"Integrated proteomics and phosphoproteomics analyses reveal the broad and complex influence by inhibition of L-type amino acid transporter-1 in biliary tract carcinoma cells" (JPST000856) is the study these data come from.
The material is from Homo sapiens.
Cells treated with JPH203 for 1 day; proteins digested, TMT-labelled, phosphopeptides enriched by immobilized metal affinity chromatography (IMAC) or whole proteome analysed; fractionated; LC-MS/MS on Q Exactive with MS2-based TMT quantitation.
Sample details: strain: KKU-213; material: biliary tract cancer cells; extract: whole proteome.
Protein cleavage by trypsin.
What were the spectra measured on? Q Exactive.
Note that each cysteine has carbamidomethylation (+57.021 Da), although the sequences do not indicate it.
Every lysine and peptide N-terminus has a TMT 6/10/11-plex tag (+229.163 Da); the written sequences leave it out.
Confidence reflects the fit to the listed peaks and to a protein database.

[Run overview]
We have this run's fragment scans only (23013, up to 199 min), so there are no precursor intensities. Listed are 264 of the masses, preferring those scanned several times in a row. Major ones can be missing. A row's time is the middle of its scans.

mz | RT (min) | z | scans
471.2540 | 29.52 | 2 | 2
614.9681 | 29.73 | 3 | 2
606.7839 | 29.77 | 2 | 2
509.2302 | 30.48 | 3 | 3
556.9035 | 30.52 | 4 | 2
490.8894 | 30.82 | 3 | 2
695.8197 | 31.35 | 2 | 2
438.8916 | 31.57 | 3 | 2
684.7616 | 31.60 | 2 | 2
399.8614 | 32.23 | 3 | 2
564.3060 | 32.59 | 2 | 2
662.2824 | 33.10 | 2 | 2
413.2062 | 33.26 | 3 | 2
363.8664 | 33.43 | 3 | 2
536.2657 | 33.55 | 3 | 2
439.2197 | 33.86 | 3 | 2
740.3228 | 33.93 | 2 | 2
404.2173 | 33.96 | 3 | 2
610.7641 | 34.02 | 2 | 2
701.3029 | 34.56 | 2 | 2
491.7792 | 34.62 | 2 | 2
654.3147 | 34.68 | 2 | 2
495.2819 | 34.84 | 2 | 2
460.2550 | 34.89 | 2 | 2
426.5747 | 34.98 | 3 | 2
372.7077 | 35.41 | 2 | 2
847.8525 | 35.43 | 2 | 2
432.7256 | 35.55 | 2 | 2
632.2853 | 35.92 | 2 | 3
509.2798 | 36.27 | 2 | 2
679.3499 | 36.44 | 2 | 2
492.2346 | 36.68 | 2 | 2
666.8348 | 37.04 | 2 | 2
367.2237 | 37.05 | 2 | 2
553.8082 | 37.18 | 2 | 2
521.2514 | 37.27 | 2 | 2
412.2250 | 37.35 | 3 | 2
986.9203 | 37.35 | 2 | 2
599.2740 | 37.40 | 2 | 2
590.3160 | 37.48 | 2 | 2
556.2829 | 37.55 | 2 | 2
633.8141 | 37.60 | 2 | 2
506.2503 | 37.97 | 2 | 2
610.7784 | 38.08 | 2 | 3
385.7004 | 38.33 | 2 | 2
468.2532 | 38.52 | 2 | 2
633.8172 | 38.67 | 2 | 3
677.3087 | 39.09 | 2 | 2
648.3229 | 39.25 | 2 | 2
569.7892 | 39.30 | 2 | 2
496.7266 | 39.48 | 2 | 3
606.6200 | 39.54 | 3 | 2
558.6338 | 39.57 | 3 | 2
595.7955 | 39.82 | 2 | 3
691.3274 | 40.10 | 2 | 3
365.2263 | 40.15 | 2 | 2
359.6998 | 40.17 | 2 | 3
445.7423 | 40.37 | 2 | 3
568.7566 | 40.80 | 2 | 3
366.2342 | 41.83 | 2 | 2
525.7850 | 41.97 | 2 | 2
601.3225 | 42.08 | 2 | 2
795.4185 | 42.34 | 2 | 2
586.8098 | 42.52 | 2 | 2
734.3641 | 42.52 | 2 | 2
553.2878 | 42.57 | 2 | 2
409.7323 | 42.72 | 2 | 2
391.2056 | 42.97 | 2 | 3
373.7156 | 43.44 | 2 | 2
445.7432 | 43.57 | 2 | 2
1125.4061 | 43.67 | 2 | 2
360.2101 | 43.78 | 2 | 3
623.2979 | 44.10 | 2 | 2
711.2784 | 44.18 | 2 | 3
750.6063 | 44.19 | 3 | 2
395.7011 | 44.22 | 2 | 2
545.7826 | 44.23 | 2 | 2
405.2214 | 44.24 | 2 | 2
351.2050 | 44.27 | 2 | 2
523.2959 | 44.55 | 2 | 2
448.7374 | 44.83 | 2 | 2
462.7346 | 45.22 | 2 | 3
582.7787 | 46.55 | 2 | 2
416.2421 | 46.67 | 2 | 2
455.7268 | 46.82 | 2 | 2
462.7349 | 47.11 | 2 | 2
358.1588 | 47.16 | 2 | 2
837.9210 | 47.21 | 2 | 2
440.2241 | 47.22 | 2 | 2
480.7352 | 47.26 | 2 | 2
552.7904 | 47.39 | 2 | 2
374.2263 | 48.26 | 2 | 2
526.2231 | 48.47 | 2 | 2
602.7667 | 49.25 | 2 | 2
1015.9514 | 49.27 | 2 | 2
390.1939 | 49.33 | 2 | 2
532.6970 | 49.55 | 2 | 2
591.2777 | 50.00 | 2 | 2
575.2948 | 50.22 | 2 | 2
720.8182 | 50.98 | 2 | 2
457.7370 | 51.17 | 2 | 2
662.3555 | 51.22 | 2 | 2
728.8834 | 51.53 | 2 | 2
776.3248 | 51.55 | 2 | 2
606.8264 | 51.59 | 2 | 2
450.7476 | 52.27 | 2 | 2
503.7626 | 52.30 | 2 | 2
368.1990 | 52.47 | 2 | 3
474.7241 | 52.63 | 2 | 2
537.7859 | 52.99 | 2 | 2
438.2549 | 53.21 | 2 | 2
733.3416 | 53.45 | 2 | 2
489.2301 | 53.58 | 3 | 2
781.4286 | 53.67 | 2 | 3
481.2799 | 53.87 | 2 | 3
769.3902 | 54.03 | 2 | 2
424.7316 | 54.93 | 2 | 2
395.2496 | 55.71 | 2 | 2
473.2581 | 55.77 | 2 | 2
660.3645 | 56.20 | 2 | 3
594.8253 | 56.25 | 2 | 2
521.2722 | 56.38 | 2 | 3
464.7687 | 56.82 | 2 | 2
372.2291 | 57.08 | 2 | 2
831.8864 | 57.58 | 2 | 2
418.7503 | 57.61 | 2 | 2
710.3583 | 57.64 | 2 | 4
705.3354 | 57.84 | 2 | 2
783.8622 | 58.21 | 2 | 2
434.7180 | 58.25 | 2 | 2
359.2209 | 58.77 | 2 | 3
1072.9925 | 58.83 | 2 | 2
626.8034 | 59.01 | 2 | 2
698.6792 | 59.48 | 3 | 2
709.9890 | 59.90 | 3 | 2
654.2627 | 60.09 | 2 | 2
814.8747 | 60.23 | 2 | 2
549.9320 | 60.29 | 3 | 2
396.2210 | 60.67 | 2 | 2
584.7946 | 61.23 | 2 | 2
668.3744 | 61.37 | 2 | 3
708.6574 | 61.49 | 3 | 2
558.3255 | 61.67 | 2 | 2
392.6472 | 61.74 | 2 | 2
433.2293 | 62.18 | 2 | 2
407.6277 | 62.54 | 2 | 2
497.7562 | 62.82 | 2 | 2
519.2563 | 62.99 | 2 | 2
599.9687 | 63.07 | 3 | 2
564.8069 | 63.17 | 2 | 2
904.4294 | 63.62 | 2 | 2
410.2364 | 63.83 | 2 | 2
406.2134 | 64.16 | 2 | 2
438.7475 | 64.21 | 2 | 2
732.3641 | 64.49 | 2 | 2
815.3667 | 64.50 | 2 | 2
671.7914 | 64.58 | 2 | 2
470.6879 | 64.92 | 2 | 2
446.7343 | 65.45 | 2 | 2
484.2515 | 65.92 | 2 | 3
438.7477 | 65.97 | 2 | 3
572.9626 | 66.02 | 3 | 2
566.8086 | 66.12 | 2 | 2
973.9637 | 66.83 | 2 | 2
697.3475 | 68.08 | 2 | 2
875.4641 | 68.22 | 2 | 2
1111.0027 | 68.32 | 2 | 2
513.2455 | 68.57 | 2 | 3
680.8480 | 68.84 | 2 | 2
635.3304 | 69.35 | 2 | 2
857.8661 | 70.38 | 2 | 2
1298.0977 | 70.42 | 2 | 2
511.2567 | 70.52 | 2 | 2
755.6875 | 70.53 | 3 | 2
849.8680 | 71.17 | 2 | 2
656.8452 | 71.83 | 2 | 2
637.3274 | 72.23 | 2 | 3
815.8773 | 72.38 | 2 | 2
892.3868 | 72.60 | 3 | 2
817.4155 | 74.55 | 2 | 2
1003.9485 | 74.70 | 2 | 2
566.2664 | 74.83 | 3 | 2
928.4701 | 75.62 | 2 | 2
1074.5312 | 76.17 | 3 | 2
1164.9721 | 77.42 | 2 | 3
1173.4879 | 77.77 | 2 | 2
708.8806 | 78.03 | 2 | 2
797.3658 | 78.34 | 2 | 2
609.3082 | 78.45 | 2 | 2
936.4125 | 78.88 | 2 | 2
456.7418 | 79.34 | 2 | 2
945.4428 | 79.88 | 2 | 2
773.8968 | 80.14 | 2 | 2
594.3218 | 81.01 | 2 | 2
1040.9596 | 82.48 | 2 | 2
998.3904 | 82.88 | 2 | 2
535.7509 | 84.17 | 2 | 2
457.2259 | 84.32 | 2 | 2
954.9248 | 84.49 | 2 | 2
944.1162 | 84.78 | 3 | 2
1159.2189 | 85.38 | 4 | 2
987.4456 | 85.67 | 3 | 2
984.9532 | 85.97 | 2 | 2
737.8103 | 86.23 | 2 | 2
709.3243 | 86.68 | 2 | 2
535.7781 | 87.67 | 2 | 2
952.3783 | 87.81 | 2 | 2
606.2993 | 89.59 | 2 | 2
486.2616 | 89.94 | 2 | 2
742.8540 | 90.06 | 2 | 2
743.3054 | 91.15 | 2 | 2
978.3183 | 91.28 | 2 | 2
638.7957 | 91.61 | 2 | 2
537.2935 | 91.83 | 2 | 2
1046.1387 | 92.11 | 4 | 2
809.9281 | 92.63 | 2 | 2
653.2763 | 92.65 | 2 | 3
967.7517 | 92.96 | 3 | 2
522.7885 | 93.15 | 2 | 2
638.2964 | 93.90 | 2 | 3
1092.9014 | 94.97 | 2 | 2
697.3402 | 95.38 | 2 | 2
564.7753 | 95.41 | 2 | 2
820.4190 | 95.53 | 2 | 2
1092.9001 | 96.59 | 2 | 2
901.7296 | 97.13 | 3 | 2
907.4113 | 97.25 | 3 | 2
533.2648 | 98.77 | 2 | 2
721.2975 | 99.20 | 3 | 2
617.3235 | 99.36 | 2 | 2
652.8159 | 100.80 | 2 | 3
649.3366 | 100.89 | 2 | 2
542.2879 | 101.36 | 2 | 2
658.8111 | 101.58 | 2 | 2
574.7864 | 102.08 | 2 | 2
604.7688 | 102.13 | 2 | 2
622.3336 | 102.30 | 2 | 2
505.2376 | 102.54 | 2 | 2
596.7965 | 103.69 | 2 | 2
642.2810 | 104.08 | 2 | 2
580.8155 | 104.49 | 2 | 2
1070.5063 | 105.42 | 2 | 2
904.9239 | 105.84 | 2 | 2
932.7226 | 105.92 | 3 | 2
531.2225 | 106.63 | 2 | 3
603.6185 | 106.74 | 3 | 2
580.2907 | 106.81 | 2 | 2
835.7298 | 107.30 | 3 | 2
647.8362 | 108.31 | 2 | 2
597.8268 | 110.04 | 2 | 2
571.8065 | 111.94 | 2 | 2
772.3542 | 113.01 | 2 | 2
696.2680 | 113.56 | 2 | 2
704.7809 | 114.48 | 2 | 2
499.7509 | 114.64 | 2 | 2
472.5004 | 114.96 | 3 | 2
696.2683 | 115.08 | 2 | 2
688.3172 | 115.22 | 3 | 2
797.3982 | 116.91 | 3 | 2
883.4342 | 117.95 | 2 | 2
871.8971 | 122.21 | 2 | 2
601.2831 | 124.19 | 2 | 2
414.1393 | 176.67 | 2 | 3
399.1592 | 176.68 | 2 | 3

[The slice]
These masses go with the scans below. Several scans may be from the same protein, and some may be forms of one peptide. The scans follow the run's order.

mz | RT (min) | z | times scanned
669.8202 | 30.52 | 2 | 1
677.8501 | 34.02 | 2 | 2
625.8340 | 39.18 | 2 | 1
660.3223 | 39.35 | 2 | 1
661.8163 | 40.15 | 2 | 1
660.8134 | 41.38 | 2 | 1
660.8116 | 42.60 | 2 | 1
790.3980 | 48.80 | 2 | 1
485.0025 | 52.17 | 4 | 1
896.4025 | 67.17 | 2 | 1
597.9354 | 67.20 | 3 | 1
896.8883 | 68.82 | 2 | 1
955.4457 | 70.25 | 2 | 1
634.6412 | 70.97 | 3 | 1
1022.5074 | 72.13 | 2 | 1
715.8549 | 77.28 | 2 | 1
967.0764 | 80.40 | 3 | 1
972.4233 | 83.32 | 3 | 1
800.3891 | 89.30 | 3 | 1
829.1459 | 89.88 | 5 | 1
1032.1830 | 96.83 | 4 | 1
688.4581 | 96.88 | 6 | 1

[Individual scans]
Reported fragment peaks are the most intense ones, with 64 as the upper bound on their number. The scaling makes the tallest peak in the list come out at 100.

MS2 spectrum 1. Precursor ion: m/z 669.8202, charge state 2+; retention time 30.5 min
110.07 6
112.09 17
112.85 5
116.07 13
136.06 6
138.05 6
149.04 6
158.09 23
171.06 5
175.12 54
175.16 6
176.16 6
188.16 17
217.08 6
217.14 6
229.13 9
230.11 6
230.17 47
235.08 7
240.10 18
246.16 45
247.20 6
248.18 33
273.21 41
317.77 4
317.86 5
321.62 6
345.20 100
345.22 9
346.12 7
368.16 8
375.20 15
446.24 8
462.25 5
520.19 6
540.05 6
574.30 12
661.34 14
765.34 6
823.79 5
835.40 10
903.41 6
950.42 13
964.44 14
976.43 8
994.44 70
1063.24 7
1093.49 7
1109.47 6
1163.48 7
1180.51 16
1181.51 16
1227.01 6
Best candidate: N[+0.9840]TQSSSEEAR
Certainty: very high, 99%
Protein: NBAS subunit of NRZ tethering complex (NBAS, A2RRP1)
Marked peaks: 345.20 -> b1; 994.44 -> y9; 175.12 -> y1; 230.17 -> intact tag; 246.16 -> y2; 158.09 -> y1-17; 112.09 -> immonium R-17; 375.20 -> y3; 661.34 -> b4; 964.44 -> b7; 574.30 -> b3; 835.40 -> b6; 229.13 -> y2-17; 446.24 -> b2; 976.43 -> y9-18; 1093.49 -> b8; 346.12 -> internal-SEE; 230.11 -> internal-TQ; 217.08 -> internal-SE; 765.34 -> y7

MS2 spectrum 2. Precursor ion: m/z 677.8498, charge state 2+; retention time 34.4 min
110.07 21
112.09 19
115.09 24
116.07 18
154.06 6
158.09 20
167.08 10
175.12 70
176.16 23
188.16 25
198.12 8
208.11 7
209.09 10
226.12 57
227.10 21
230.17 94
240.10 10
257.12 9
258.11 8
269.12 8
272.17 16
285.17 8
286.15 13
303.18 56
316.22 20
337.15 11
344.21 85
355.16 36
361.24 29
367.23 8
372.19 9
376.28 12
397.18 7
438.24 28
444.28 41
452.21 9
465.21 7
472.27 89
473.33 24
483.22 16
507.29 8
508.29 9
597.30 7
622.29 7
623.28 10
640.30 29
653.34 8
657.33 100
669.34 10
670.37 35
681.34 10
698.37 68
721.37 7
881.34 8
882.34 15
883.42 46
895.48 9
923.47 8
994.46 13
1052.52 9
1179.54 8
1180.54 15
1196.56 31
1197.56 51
Best candidate: NQPEPQEQR
Certainty: very high, 99%
Protein: PHD finger protein 1 (PHF1, O43189)
Marked peaks: 657.33 -> y5; 230.17 -> intact tag; 472.27 -> b2; 344.21 -> b1; 175.12 -> y1; 698.37 -> b4; 226.12 -> internal-QP; 303.18 -> y2; 883.42 -> y7; 444.28 -> a2; 355.16 -> internal-QPE; 670.37 -> a4; 640.30 -> y5-17; 227.10 -> internal-PE; 158.09 -> y1-17; 316.22 -> a1; 112.09 -> immonium R-17; 483.22 -> internal-PQEQ; 286.15 -> y2-17; 994.46 -> y8-17; 337.15 -> internal-QPE-18; 681.34 -> b4-17; 209.09 -> internal-PE-18; 669.34 -> parent-17^2+; 240.10 -> internal-QE-18; 452.21 -> internal-QPEP; 1052.52 -> b7; 895.48 -> a6; 923.47 -> b6; 285.17 -> y2-18; 258.11 -> internal-QE; 198.12 -> internal-QP-28

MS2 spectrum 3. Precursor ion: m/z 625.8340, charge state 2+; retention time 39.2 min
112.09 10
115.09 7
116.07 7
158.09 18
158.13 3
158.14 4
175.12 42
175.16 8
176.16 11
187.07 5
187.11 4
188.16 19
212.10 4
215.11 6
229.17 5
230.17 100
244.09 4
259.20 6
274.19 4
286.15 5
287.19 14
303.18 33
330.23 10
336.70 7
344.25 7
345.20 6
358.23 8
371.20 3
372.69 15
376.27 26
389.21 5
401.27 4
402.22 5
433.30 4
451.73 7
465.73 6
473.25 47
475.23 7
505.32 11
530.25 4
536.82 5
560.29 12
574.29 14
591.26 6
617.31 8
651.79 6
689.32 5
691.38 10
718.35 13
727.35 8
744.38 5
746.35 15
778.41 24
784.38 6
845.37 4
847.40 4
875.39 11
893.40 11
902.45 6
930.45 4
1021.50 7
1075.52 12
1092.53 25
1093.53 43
Best candidate: GADSGEEK
Certainty: very high, 99%
Protein: Protein PBDC1 (PBDC1, Q9BVG4)
Marked peaks: 230.17 -> intact tag; 473.25 -> b3; 376.27 -> y1; 778.41 -> y5; 746.35 -> b6; 287.19 -> b1; 718.35 -> a6; 560.29 -> b4; 505.32 -> y2; 875.39 -> b7; 330.23 -> a2; 691.38 -> y4; 617.31 -> b5; 358.23 -> b2; 259.20 -> a1; 847.40 -> a7

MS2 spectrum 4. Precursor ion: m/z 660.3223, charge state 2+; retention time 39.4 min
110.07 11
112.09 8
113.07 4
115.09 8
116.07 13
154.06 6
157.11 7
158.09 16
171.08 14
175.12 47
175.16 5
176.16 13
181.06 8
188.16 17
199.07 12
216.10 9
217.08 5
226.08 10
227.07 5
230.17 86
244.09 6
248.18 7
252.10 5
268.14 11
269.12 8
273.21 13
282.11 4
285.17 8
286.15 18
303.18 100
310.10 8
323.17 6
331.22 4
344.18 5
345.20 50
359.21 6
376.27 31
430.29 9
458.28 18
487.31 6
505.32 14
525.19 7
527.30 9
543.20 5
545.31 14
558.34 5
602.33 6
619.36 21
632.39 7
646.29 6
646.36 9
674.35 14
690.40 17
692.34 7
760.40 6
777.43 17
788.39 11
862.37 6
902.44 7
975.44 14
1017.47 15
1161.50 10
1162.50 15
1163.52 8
Best candidate: DLSENNDQR
Certainty: very high, 99%
Protein: Golgi membrane protein 1 (GOLM1, Q8NBJ4)
Marked peaks: 303.18 -> y2; 230.17 -> intact tag; 345.20 -> b1; 175.12 -> y1; 286.15 -> y2-17; 458.28 -> b2; 158.09 -> y1-17; 1017.47 -> b7; 975.44 -> y8; 674.35 -> b4; 545.31 -> b3; 199.07 -> internal-SE-18; 788.39 -> b5; 226.08 -> internal-EN-18; 646.36 -> a4; 216.10 -> internal-EN-28; 430.29 -> a2; 527.30 -> b3-18; 285.17 -> y2-18; 112.09 -> immonium R-17; 902.44 -> b6; 157.11 -> y1-18; 646.29 -> y5; 862.37 -> y7; 244.09 -> internal-EN; 760.40 -> a5; 217.08 -> internal-SE

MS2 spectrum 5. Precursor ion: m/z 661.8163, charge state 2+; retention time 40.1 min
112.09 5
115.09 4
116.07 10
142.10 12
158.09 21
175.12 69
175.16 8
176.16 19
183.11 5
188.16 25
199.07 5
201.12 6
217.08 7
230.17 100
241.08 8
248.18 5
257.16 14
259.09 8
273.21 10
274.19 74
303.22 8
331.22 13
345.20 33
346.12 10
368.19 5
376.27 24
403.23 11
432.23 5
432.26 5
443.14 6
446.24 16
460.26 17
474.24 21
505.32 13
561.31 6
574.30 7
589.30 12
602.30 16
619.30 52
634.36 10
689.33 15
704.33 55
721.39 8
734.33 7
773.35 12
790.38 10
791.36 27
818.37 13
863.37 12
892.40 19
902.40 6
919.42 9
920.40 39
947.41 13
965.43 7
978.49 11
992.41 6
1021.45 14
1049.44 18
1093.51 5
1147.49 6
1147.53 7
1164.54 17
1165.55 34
Best candidate: TEEDSEEVR
Certainty: very high, 99%
Protein: Hsp90 co-chaperone Cdc37 (CDC37, Q16543)
Marked peaks: 230.17 -> intact tag; 274.19 -> y2; 175.12 -> y1; 704.33 -> b4; 619.30 -> y5; 920.40 -> b6; 791.36 -> b5; 158.09 -> y1-17; 892.40 -> a6; 1049.44 -> b7; 460.26 -> b2; 257.16 -> y2-17; 1021.45 -> a7; 331.22 -> b1; 863.37 -> y7; 589.30 -> b3; 773.35 -> b5-18; 403.23 -> y3; 346.12 -> internal-SEE; 303.22 -> a1; 259.09 -> internal-EE; 241.08 -> internal-EE-18; 217.08 -> internal-SE; 734.33 -> y6; 561.31 -> a3; 902.40 -> b6-18; 992.41 -> y8; 112.09 -> immonium R-17; 199.07 -> internal-SE-18; 432.26 -> a2
Likely co-fragmented peptide: DEQSEEK (2+, m/z 661.85): 376.27 -> y1; 474.24 -> b2; 505.32 -> y2; 602.30 -> b3; 634.36 -> y3; 689.33 -> b4; 721.39 -> y4; 818.37 -> b5; 947.41 -> b6; 978.49 -> y6

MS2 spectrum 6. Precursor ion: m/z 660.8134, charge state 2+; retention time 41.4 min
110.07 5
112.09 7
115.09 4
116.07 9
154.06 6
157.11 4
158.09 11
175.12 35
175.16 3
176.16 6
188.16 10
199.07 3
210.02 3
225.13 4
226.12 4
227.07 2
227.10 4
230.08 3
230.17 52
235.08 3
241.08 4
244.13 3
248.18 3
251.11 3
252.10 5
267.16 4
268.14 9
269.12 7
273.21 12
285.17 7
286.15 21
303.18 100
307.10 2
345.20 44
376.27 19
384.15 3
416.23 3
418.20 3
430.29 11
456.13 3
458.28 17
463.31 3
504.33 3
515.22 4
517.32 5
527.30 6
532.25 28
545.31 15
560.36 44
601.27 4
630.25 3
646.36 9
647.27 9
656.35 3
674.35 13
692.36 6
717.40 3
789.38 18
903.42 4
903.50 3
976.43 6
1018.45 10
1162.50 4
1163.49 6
Compared with scan 4, the neutral mass is about 0.98 Da heavier. Shared peaks include scan 4's b1, b2, b3, b4, y1 and y2. Shifted by that mass: scan 4's b5 to 789.38, b6 to 903.42, b7 to 1018.45, y5 to 647.27, y8 to 976.43.
Best candidate: DLSEN[+0.9840]NDQR
Certainty: very high, 99%
Protein: Golgi membrane protein 1 (GOLM1, Q8NBJ4)
Marked peaks: 303.18 -> y2; 230.17 -> intact tag; 345.20 -> b1; 175.12 -> y1; 532.25 -> y4; 286.15 -> y2-17; 789.38 -> b5; 458.28 -> b2; 545.31 -> b3; 674.35 -> b4; 430.29 -> a2; 158.09 -> y1-17; 1018.45 -> b7; 647.27 -> y5; 646.36 -> a4; 112.09 -> immonium R-17; 285.17 -> y2-18; 527.30 -> b3-18; 976.43 -> y8; 517.32 -> a3; 515.22 -> y4-17; 903.42 -> b6; 157.11 -> y1-18; 656.35 -> b4-18; 630.25 -> y5-17; 230.08 -> internal-N[+0.9840]N; 418.20 -> y3

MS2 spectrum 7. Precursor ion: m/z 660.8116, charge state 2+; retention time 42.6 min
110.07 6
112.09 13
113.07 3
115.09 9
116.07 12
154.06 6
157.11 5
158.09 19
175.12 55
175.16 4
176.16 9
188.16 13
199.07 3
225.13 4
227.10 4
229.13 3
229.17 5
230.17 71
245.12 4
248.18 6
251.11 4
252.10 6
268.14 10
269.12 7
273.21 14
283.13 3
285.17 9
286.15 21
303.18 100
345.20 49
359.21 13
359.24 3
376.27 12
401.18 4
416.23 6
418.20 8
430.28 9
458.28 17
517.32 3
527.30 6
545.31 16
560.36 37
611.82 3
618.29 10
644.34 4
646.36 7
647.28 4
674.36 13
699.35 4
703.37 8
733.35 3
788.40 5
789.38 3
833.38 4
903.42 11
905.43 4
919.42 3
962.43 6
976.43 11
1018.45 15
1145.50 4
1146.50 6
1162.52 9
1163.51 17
The same precursor as scan 6. A modification may sit on another residue here, which would move the fragments between the two sites. The peaks in common include scan 6's b4, b6, b7, y1, y2, y3, y5 and y8.
Best candidate: DLSENN[+0.9840]DQR
Certainty: moderate, 80%
Could also be: DLSEN[+0.9840]NDQR - very low, 10%
Localization is not certain.
Protein: Golgi membrane protein 1 (GOLM1, Q8NBJ4)
Marked peaks, taking the likeliest candidate: 303.18 -> y2; 230.17 -> intact tag; 175.12 -> y1; 345.20 -> b1; 286.15 -> y2-17; 158.09 -> y1-17; 458.28 -> b2; 545.31 -> b3; 1018.45 -> b7; 112.09 -> immonium R-17; 674.36 -> b4; 903.42 -> b6; 976.43 -> y8; 430.28 -> a2; 285.17 -> y2-18; 418.20 -> y3; 646.36 -> a4; 527.30 -> b3-18; 1146.50 -> b8; 788.40 -> b5; 157.11 -> y1-18; 647.28 -> y5; 401.18 -> y3-17; 517.32 -> a3

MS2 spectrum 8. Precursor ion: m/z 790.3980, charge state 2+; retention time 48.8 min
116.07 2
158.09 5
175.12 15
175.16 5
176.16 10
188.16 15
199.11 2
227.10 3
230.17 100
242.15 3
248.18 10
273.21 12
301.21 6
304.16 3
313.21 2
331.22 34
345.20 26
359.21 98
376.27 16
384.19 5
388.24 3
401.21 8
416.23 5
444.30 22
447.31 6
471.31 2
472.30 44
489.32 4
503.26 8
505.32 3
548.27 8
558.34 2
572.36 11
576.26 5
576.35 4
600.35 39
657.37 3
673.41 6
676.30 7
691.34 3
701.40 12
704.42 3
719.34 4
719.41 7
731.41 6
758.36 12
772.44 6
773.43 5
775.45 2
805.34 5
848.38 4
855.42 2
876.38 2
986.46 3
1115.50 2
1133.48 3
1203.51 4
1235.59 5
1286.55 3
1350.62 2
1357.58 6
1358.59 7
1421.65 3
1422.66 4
Best candidate: N[+0.9840]SEDEAQEAK
Certainty: high, 90%
Protein: NBAS subunit of NRZ tethering complex (NBAS, A2RRP1)
Marked peaks: 230.17 -> intact tag; 345.20 -> b1; 376.27 -> y1; 676.30 -> b4; 447.31 -> y2; 1235.59 -> y9; 805.34 -> b5; 848.38 -> a6; 576.35 -> y3; 704.42 -> y4; 1133.48 -> b8; 775.45 -> y5; 558.34 -> y3-18; 876.38 -> b6

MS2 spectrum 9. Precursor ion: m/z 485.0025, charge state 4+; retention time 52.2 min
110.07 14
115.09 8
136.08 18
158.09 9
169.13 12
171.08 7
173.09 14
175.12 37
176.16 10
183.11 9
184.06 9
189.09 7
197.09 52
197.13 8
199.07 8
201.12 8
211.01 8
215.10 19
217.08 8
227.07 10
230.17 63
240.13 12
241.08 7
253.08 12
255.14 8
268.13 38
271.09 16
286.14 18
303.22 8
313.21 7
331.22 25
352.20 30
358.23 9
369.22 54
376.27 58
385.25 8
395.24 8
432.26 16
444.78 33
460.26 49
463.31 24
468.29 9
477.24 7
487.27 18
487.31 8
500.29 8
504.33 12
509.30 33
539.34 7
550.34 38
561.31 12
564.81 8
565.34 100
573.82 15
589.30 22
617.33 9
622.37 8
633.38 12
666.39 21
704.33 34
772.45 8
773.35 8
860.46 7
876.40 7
Compared with scan 5, the neutral mass is about 614.36 Da heavier. Recurring here: that scan's b1, b2, b3 and b4.
Best candidate: TEEDSEEVREQK
Certainty: very high, 99%
Protein: Hsp90 co-chaperone Cdc37 (CDC37, Q16543)
Marked peaks: 230.17 -> intact tag; 376.27 -> y1; 460.26 -> b2; 704.33 -> b4; 509.30 -> y6^2+; 444.78 -> y5^2+; 331.22 -> b1; 589.30 -> b3; 432.26 -> a2; 573.82 -> y7^2+; 633.38 -> y3; 561.31 -> a3; 504.33 -> y2; 617.33 -> y8^2+; 500.29 -> y6-18^2+; 303.22 -> a1; 395.24 -> y4^2+; 772.45 -> y4-17; 773.35 -> b5-18; 487.31 -> y2-17; 564.81 -> y7-18^2+

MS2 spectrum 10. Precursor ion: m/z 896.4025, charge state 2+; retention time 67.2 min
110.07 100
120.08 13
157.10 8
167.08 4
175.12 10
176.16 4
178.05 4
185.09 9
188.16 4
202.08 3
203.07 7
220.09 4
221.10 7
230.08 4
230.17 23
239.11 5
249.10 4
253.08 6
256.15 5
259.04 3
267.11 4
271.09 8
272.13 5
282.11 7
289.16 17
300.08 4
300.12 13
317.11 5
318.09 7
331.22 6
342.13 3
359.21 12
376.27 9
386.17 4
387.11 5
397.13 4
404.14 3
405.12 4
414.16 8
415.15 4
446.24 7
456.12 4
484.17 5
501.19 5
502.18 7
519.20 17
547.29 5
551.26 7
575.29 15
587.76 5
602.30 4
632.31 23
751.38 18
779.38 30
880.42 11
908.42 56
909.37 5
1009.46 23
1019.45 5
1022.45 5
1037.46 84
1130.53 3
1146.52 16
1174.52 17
Best candidate: ESEGFEEHVPSDNS
Certainty: high, 90%
Protein: Protein yippee-like 5 (YPEL5, P62699)
Marked peaks: 110.07 -> immonium H; 1037.46 -> b7; 908.42 -> b6; 779.38 -> b5; 632.31 -> b4; 230.17 -> intact tag; 1009.46 -> a7; 751.38 -> a5; 1174.52 -> b8; 519.20 -> y5; 1146.52 -> a8; 575.29 -> b3; 120.08 -> immonium F; 300.12 -> internal-PSD; 359.21 -> b1; 880.42 -> a6; 185.09 -> internal-PS; 157.10 -> internal-PS-28; 414.16 -> internal-PSDN; 318.09 -> y3-17; 203.07 -> y2-17; 446.24 -> b2; 502.18 -> y5-17; 282.11 -> internal-PSD-18; 331.22 -> a1; 317.11 -> y3-18; 239.11 -> internal-EH-28; 1019.45 -> b7-18; 587.76 -> b8^2+; 501.19 -> y5-18; 547.29 -> a3; 230.08 -> internal-DN; 405.12 -> y4-17; 249.10 -> internal-EH-18; 220.09 -> y2; 267.11 -> internal-EH; 167.08 -> internal-PS-18; 404.14 -> y4-18; 202.08 -> y2-18

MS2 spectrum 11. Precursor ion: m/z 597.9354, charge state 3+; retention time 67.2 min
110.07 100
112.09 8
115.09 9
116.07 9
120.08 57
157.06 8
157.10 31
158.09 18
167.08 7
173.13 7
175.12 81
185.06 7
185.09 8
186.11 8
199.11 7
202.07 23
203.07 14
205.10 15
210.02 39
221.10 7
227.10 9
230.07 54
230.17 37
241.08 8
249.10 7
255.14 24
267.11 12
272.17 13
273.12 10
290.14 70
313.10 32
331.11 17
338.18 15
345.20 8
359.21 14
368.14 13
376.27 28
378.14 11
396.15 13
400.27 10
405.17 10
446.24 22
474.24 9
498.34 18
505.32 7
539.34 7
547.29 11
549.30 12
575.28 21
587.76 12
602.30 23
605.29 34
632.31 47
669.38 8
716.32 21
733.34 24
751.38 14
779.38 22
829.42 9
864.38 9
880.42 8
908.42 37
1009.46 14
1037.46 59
Same neutral mass as scan 10, at another charge and at about the same time. The peaks in common include scan 10's b1, b2, b3, b4, b5, b6, b7 and b8^2+.
Best candidate: ESEGFEEHVPSDNS
Certainty: very high, 98%
Protein: Protein yippee-like 5 (YPEL5, P62699)
Marked peaks: 110.07 -> immonium H; 1037.46 -> b7; 120.08 -> immonium F; 632.31 -> b4; 908.42 -> b6; 230.17 -> intact tag; 779.38 -> b5; 446.24 -> b2; 575.28 -> b3; 1009.46 -> a7; 359.21 -> b1; 203.07 -> y2-17; 751.38 -> a5; 396.15 -> internal-EEH; 587.76 -> b8^2+; 547.29 -> a3; 378.14 -> internal-EEH-18; 880.42 -> a6

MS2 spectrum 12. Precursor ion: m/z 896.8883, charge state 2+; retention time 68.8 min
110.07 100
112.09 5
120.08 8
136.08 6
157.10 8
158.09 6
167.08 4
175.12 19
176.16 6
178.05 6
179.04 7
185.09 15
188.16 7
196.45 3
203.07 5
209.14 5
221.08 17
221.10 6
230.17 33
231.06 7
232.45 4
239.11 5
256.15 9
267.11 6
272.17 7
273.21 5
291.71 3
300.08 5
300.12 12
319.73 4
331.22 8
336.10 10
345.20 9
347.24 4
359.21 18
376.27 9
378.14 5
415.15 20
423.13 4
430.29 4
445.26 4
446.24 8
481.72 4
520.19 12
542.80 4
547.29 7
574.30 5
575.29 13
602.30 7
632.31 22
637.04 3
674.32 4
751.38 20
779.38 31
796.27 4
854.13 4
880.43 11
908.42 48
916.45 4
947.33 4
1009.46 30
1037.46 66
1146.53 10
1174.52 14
Compared with scan 10, the neutral mass is about 0.97 Da heavier. Shared peaks include scan 10's b1, b2, b3, b4, b5, b6, b7 and b8. Shifted by that mass: scan 10's y5 to 520.19.
Best candidate: ESEGFEEHVPSDN[+0.9840]S
Certainty: very high, 98%
Protein: Protein yippee-like 5 (YPEL5, P62699)
Marked peaks: 110.07 -> immonium H; 1037.46 -> b7; 908.42 -> b6; 230.17 -> intact tag; 779.38 -> b5; 1009.46 -> a7; 632.31 -> b4; 415.15 -> internal-PSDN[+0.9840]; 751.38 -> a5; 359.21 -> b1; 221.08 -> y2; 185.09 -> internal-PS; 1174.52 -> b8; 575.29 -> b3; 300.12 -> internal-PSD; 520.19 -> y5; 880.43 -> a6; 1146.53 -> a8; 336.10 -> y3; 157.10 -> internal-PS-28; 331.22 -> a1; 120.08 -> immonium F; 446.24 -> b2; 231.06 -> internal-DN[+0.9840]; 547.29 -> a3; 267.11 -> internal-EH; 239.11 -> internal-EH-28; 203.07 -> y2-18; 167.08 -> internal-PS-18; 423.13 -> y4

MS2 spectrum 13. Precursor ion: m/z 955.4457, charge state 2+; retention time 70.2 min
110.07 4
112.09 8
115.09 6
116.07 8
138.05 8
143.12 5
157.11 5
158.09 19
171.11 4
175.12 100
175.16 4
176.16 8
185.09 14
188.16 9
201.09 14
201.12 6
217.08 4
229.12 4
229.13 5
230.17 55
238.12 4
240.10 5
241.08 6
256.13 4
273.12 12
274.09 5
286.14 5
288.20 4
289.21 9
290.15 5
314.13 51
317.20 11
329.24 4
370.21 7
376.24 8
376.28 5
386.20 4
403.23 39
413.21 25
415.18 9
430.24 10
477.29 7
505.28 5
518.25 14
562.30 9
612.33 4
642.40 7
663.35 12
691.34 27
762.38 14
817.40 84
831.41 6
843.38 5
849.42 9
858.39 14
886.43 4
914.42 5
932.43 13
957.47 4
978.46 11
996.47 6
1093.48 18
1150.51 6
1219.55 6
Best candidate: SSTGEASEN[+0.9840]GLEDIDR
Certainty: very high, 99%
Protein: Ribosome quality control complex subunit TCF25 (TCF25, Q9BQ70)
Marked peaks: 175.12 -> y1; 817.40 -> y7; 230.17 -> intact tag; 403.23 -> y3; 691.34 -> b5; 158.09 -> y1-17; 1093.48 -> b9; 762.38 -> b6; 201.09 -> internal-EA; 518.25 -> y4; 932.43 -> y8; 273.12 -> y2-17; 663.35 -> a5; 317.20 -> b1; 978.46 -> b8; 415.18 -> internal-EN[+0.9840]GL; 562.30 -> b4; 289.21 -> a1; 849.42 -> b7; 112.09 -> immonium R-17; 376.24 -> a2; 477.29 -> a3; 201.12 -> internal-DI-28; 1219.55 -> y11; 831.41 -> b7-18; 1150.51 -> b10; 157.11 -> y1-18; 914.42 -> y8-18; 505.28 -> b3; 143.12 -> internal-GL-28; 286.14 -> internal-N[+0.9840]GL; 290.15 -> y2; 229.12 -> internal-DI; 171.11 -> internal-GL; 217.08 -> internal-SE; 386.20 -> y3-17

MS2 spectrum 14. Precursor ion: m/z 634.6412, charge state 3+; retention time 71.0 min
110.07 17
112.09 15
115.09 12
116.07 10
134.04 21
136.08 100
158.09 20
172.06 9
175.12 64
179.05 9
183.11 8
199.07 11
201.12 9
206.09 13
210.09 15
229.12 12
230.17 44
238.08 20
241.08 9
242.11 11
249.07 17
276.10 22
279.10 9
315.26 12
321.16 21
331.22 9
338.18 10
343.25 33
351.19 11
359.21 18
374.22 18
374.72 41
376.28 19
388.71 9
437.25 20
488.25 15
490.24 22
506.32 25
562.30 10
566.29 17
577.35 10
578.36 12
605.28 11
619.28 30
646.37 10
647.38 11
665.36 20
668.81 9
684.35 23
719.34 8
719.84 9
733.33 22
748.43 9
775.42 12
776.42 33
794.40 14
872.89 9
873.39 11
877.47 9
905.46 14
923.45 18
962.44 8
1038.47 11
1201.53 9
Best candidate: EEGRYDEEVEVYR
Certainty: very high, 99%
Protein: Transmembrane protein 201 (TMEM201, Q5SNT2)
Marked peaks: 136.08 -> immonium Y; 175.12 -> y1; 230.17 -> intact tag; 619.28 -> b8^2+; 684.35 -> b4-17; 733.33 -> b10^2+; 490.24 -> b6^2+; 321.16 -> y2-17; 665.36 -> y5; 437.25 -> y3; 158.09 -> y1-17; 359.21 -> b1; 923.45 -> y7; 566.29 -> y4; 488.25 -> b2; 112.09 -> immonium R-17; 794.40 -> y6; 229.12 -> internal-EV; 351.19 -> b4^2+; 1038.47 -> y8; 338.18 -> y2; 279.10 -> internal-YD; 1201.53 -> y9; 668.81 -> b9^2+; 201.12 -> internal-EV-28; 331.22 -> a1; 962.44 -> b6-17

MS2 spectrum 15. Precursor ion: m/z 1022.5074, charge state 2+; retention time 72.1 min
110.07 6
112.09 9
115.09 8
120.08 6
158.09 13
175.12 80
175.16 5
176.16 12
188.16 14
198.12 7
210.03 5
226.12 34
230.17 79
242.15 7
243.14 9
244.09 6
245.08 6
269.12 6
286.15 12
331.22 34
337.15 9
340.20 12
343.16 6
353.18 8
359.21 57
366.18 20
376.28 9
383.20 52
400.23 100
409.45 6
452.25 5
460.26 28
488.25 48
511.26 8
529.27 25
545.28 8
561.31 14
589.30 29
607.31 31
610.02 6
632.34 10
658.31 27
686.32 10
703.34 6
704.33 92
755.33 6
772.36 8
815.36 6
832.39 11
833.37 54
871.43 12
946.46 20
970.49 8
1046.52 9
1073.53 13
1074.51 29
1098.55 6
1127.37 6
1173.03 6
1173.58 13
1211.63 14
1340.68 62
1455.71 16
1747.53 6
Best candidate: EETN[+0.9840]EIQVVNEEPQR
Certainty: very high, 99%
Protein: Golgi membrane protein 1 (GOLM1, Q8NBJ4)
Marked peaks: 400.23 -> y3; 704.33 -> b4; 175.12 -> y1; 230.17 -> intact tag; 1340.68 -> y11; 359.21 -> b1; 833.37 -> b5; 383.20 -> y3-17; 488.25 -> b2; 331.22 -> a1; 226.12 -> internal-PQ; 1074.51 -> b7; 589.30 -> b3; 460.26 -> a2; 658.31 -> y5; 529.27 -> y4; 946.46 -> b6; 1455.71 -> y12; 1211.63 -> y10; 561.31 -> a3; 1173.58 -> b8; 158.09 -> y1-17; 286.15 -> y2-17; 871.43 -> y7; 686.32 -> b4-18; 1046.52 -> a7; 112.09 -> immonium R-17; 511.26 -> y4-18; 772.36 -> y6; 970.49 -> y8; 198.12 -> internal-PQ-28; 242.15 -> internal-IQ; 244.09 -> internal-NE; 755.33 -> y6-17; 245.08 -> internal-N[+0.9840]E; 343.16 -> internal-VNE; 815.36 -> b5-18; 1098.55 -> y9

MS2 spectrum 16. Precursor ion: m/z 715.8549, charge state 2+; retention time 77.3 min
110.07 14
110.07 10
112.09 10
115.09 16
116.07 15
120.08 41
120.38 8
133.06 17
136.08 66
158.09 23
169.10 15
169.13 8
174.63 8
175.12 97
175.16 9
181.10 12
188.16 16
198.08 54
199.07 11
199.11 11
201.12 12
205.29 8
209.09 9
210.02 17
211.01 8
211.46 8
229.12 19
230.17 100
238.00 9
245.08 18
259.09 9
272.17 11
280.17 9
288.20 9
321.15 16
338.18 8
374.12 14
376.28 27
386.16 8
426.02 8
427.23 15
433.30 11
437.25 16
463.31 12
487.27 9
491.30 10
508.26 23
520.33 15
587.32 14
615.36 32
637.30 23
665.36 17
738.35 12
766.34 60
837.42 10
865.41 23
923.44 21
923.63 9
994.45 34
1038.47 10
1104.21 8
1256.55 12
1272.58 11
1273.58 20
Relative to scan 14, the neutral mass is about 471.21 Da lighter. Shared peaks include that scan's y1, y2, y3, y5, y7 and y8.
Best candidate: YDEEVEVYR
Certainty: very high, 99%
Protein: Transmembrane protein 201 (TMEM201, Q5SNT2)
Marked peaks: 230.17 -> intact tag; 175.12 -> y1; 136.08 -> immonium Y; 766.34 -> b4; 994.45 -> b6; 508.26 -> b2; 865.41 -> b5; 158.09 -> y1-17; 637.30 -> b3; 923.44 -> y7; 665.36 -> y5; 321.15 -> y2-17; 437.25 -> y3; 374.12 -> internal-DEE; 738.35 -> a4; 1038.47 -> y8; 112.09 -> immonium R-17; 837.42 -> a5; 338.18 -> y2

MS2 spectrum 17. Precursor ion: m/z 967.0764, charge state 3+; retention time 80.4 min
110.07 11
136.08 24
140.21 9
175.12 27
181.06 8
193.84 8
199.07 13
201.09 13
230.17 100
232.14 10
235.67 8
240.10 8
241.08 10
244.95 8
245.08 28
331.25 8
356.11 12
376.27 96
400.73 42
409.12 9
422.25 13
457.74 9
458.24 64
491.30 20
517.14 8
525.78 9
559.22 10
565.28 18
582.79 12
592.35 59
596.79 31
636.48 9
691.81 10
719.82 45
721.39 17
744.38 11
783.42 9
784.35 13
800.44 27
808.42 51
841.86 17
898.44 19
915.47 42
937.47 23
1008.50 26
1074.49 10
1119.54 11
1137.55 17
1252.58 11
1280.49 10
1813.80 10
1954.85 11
Best candidate: LRGEDDY[+79.9663]NMDEN[+0.9840]EAESETDK
Certainty: moderate, 80%
Could also be: LRGEDDY[+79.9663]N[+0.9840]MDENEAESETDK - very low, 5%
Protein: Golgi membrane protein 1 (GOLM1, Q8NBJ4)
Marked peaks, taking the likeliest candidate: 230.17 -> intact tag; 376.27 -> y1; 458.24 -> b6^2+; 592.35 -> y3; 808.42 -> y5; 400.73 -> b5^2+; 915.47 -> b6; 245.08 -> internal-ED; 800.44 -> b5; 1008.50 -> y7; 136.08 -> immonium Y; 937.47 -> y6; 491.30 -> y2; 898.44 -> b6-17; 721.39 -> y4; 1137.55 -> y8; 201.09 -> internal-EA; 1119.54 -> y8-18; 1252.58 -> y9; 783.42 -> b5-17

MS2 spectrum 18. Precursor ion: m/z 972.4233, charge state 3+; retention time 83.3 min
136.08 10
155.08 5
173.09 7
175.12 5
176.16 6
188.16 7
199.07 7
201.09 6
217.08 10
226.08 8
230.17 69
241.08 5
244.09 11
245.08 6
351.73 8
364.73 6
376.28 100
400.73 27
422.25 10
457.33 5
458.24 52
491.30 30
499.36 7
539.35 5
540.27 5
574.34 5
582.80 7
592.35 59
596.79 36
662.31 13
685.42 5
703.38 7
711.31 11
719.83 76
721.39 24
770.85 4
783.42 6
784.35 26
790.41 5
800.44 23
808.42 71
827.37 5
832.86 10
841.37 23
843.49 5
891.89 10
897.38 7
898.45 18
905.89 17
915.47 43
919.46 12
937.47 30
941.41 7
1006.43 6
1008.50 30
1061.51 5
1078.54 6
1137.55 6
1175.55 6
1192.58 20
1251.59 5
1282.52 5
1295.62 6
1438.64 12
Best candidate: LRGEDDY[+79.9663]NM[+15.9949]DENEAESETDK via the M+1 peak
Certainty: low, 50%
Could also be: LRGEDDYNM[+15.9949]DENEAES[+79.9663]ETDK via the M+1 peak - low, 40%
Localization is not certain.
Protein: Golgi membrane protein 1 (GOLM1, Q8NBJ4)
Marked peaks, taking the likeliest candidate: 376.28 -> y1; 808.42 -> y5; 230.17 -> intact tag; 592.35 -> y3; 458.24 -> b6^2+; 915.47 -> b6; 491.30 -> y2; 1008.50 -> y7; 937.47 -> y6; 400.73 -> b5^2+; 721.39 -> y4; 800.44 -> b5; 898.45 -> b6-17; 244.09 -> internal-EN; 217.08 -> internal-ES; 136.08 -> immonium Y; 226.08 -> internal-EN-18; 703.38 -> y4-18; 199.07 -> internal-ES-18; 173.09 -> internal-EA-28; 499.36 -> b2; 1137.55 -> y8; 783.42 -> b5-17; 245.08 -> internal-ED; 201.09 -> internal-EA; 685.42 -> b4; 1251.59 -> y9; 790.41 -> y5-18; 539.35 -> b3-17; 574.34 -> y3-18

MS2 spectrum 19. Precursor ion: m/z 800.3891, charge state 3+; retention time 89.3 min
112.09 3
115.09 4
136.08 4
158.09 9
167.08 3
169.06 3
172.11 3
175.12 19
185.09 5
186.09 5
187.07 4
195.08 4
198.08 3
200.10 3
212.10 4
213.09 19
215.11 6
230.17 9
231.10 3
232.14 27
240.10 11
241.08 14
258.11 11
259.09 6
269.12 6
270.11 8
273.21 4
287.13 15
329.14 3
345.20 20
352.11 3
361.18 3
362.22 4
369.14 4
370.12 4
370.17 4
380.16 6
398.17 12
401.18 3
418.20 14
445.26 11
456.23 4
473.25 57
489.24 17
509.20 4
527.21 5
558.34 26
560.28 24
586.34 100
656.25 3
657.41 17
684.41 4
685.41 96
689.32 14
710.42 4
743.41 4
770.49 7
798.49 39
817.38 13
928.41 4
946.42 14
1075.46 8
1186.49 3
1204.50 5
Best candidate: DQLVIPDGQEEEQEAAGEGR
Certainty: very high, 99%
Protein: Golgi membrane protein 1 (GOLM1, Q8NBJ4)
Marked peaks: 586.34 -> b3; 685.41 -> b4; 473.25 -> b2; 798.49 -> b5; 232.14 -> y2; 558.34 -> a3; 560.28 -> y6; 345.20 -> b1; 213.09 -> internal-PD; 175.12 -> y1; 657.41 -> a4; 489.24 -> y5; 689.32 -> y7; 946.42 -> y9; 241.08 -> internal-EE-18; 418.20 -> y4; 817.38 -> y8; 398.17 -> internal-PDGQ; 258.11 -> internal-QE; 445.26 -> a2; 240.10 -> internal-QE-18; 158.09 -> y1-17; 230.17 -> intact tag; 270.11 -> internal-PDG; 1075.46 -> y10; 770.49 -> a5; 215.11 -> y2-17; 259.09 -> internal-EE; 185.09 -> internal-PD-28; 1204.50 -> y11; 186.09 -> internal-GQ; 527.21 -> internal-PDGQE; 187.07 -> internal-GE; 928.41 -> y9-18; 329.14 -> internal-QEA; 231.10 -> internal-EE-28; 401.18 -> y4-17; 1186.49 -> y11-18; 169.06 -> internal-GE-18; 361.18 -> y3; 112.09 -> immonium R-17; 200.10 -> internal-AAG; 656.25 -> internal-PDGQEE

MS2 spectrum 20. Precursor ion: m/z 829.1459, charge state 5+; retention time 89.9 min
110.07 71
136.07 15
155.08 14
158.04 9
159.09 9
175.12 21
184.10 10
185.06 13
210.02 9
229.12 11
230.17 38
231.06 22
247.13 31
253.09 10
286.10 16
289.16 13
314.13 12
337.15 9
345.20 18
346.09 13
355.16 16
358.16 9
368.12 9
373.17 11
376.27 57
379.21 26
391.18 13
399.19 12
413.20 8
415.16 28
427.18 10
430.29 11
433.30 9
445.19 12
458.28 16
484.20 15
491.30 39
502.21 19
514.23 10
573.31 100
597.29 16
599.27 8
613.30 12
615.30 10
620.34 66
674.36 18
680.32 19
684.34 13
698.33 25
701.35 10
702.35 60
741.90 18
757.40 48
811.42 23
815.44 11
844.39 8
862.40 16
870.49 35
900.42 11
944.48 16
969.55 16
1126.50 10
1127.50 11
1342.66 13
Best candidate: DLDEM[+15.9949]DDDDDDDDVGDHDDDHPGMEVVLHEDK
Certainty: high, 85%
Could also be: DLDEMDDDDDDDDVGDHDDDHPGM[+15.9949]EVVLHEDK - very low, 5%
Localization is not certain.
Protein: 116 kDa U5 small nuclear ribonucleoprotein component (EFTUD2, Q15029)
Marked peaks, taking the likeliest candidate: 573.31 -> b3; 110.07 -> immonium H; 620.34 -> y3; 702.35 -> b4; 376.27 -> y1; 757.40 -> y4; 491.30 -> y2; 230.17 -> intact tag; 870.49 -> y5; 415.16 -> internal-PGME; 379.21 -> y4^2+; 231.06 -> internal-DD; 674.36 -> a4; 345.20 -> b1; 741.90 -> y11^2+; 969.55 -> y6; 458.28 -> b2; 155.08 -> internal-PG; 346.09 -> internal-DDD; 684.34 -> b4-18; 613.30 -> internal-PGMEVV; 430.29 -> a2; 229.12 -> internal-LD; 253.09 -> internal-DH; 514.23 -> internal-PGMEV; 358.16 -> internal-LDE; 368.12 -> internal-DHD

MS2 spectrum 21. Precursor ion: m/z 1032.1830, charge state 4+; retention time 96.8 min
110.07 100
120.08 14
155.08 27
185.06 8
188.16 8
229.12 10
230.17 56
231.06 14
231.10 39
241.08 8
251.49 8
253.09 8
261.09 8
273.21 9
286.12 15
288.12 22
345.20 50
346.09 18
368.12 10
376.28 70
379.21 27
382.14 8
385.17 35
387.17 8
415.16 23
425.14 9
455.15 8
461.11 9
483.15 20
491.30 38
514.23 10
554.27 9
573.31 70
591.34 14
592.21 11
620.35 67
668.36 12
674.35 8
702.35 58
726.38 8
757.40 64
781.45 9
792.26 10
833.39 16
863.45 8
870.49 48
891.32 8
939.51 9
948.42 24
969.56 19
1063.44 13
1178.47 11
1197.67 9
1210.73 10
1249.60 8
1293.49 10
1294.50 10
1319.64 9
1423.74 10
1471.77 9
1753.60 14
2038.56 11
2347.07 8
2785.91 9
Compared with scan 20, this peptide measures about 15.99 Da lighter. Recurring here: scan 20's b4, y1, y2, y3, y4, y4^2+, y5 and y6.
Best candidate: DLDEMDDDDDDDDVGDHDDDHPGMEVVLHEDK
Certainty: very high, 99%
Protein: 116 kDa U5 small nuclear ribonucleoprotein component (EFTUD2, Q15029)
Marked peaks: 110.07 -> immonium H; 573.31 -> b3; 376.28 -> y1; 620.35 -> y3; 757.40 -> y4; 702.35 -> b4; 230.17 -> intact tag; 345.20 -> b1; 870.49 -> y5; 491.30 -> y2; 155.08 -> internal-PG; 379.21 -> y4^2+; 948.42 -> b6; 415.16 -> internal-PGME; 483.15 -> internal-DHDD; 969.56 -> y6; 346.09 -> internal-DDD; 833.39 -> b5; 286.12 -> internal-PGM; 231.06 -> internal-DD; 1753.60 -> b13; 1063.44 -> b7; 1178.47 -> b8; 514.23 -> internal-PGMEV; 229.12 -> internal-LD; 1294.50 -> b9 isotope; 1293.49 -> b9; 368.12 -> internal-DHD; 461.11 -> internal-DDDD; 425.14 -> internal-GDHD; 1197.67 -> y8; 253.09 -> internal-DH; 382.14 -> internal-HED; 261.09 -> internal-EM; 674.35 -> a4

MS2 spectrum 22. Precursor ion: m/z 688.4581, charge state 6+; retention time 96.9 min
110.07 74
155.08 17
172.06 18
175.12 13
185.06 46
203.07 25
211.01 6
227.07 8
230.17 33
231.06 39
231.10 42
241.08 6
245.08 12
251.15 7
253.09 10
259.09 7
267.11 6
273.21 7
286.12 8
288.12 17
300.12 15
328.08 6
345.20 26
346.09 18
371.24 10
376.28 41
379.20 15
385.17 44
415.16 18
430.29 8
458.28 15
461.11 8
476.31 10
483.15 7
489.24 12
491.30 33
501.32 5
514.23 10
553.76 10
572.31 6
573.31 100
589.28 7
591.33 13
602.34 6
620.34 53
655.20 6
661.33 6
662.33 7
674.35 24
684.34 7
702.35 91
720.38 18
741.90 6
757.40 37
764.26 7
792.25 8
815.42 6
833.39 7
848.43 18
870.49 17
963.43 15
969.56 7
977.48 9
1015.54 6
The same neutral mass as scan 21, at another charge and at about the same time. Recurring here: that scan's b5, y1, y2, y3, y4, y4^2+, y5 and y6.
Best candidate: DLDEMDDDDDDDDVGDHDDDHPGMEVVLHEDK
Certainty: high, 90%
Protein: 116 kDa U5 small nuclear ribonucleoprotein component (EFTUD2, Q15029)
Marked peaks: 573.31 -> b3; 702.35 -> b4; 110.07 -> immonium H; 620.34 -> y3; 376.28 -> y1; 231.06 -> internal-DD; 757.40 -> y4; 491.30 -> y2; 230.17 -> intact tag; 345.20 -> b1; 203.07 -> internal-DD-28; 674.35 -> a4; 415.16 -> internal-PGME; 346.09 -> internal-DDD; 155.08 -> internal-PG; 870.49 -> y5; 458.28 -> b2; 379.20 -> y4^2+; 245.08 -> internal-DE; 514.23 -> internal-PGMEV; 253.09 -> internal-DH; 430.29 -> a2; 227.07 -> internal-DE-18; 461.11 -> internal-DDDD; 286.12 -> internal-PGM; 684.34 -> b4-18; 483.15 -> internal-DHDD; 969.56 -> y6; 833.39 -> b5; 251.15 -> internal-LH; 741.90 -> y11^2+; 267.11 -> internal-HE; 602.34 -> y3-18

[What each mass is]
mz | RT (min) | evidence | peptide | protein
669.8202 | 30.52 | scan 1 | N[+0.9840]TQSSSEEAR | NBAS
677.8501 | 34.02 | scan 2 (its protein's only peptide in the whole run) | NQPEPQEQR | PHF1 (rests on one peptide)
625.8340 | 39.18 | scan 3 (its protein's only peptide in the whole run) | GADSGEEK | PBDC1 (rests on one peptide)
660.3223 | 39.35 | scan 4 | DLSENNDQR | GOLM1
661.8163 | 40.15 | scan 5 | TEEDSEEVR | CDC37
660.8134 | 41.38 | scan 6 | DLSEN[+0.9840]NDQR | GOLM1
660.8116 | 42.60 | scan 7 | DLSENN[+0.9840]DQR (site uncertain) | GOLM1
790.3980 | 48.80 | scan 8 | N[+0.9840]SEDEAQEAK | NBAS
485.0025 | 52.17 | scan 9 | TEEDSEEVREQK | CDC37
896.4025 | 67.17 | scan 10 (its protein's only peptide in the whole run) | ESEGFEEHVPSDNS | YPEL5 (rests on one peptide)
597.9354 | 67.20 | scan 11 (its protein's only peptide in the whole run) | ESEGFEEHVPSDNS | YPEL5 (rests on one peptide)
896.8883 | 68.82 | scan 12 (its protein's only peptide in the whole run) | ESEGFEEHVPSDN[+0.9840]S | YPEL5 (rests on one peptide)
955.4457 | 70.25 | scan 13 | SSTGEASEN[+0.9840]GLEDIDR | TCF25
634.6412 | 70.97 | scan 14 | EEGRYDEEVEVYR | TMEM201
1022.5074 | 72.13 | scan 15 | EETN[+0.9840]EIQVVNEEPQR | GOLM1
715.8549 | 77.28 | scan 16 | YDEEVEVYR | TMEM201
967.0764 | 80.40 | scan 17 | LRGEDDY[+79.9663]NMDEN[+0.9840]EAESETDK (uncertain) | GOLM1
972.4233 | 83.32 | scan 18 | LRGEDDY[+79.9663]NM[+15.9949]DENEAESETDK via the M+1 peak (site uncertain) | GOLM1
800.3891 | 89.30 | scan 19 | DQLVIPDGQEEEQEAAGEGR | GOLM1
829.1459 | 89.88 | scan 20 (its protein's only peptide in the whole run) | DLDEM[+15.9949]DDDDDDDDVGDHDDDHPGMEVVLHEDK (site uncertain) | EFTUD2 (rests on one peptide)
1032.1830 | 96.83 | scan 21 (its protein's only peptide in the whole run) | DLDEMDDDDDDDDVGDHDDDHPGMEVVLHEDK | EFTUD2 (rests on one peptide)
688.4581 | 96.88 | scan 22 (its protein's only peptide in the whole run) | DLDEMDDDDDDDDVGDHDDDHPGMEVVLHEDK | EFTUD2 (rests on one peptide)

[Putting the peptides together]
- Scans 1 and 8: 2 peptides of NBAS subunit of NRZ tethering complex (NBAS, A2RRP1). These scans cover residues 1064-1073 and 1936-1945 of its 2371 residues.
- Scans 4, 6, 7, 15, 17, 18 and 19: 4 peptides of Golgi membrane protein 1 (GOLM1, Q8NBJ4). These scans cover residues 189-197, 253-267, 321-340 and 345-364 of its 401 residues.
- Scans 5 and 9: 2 peptides of Hsp90 co-chaperone Cdc37 (CDC37, Q16543). These scans cover residues 136-147 of its 378 residues.
- Scans 14 and 16: 2 peptides of Transmembrane protein 201 (TMEM201, Q5SNT2). These scans cover residues 142-154 of its 666 residues.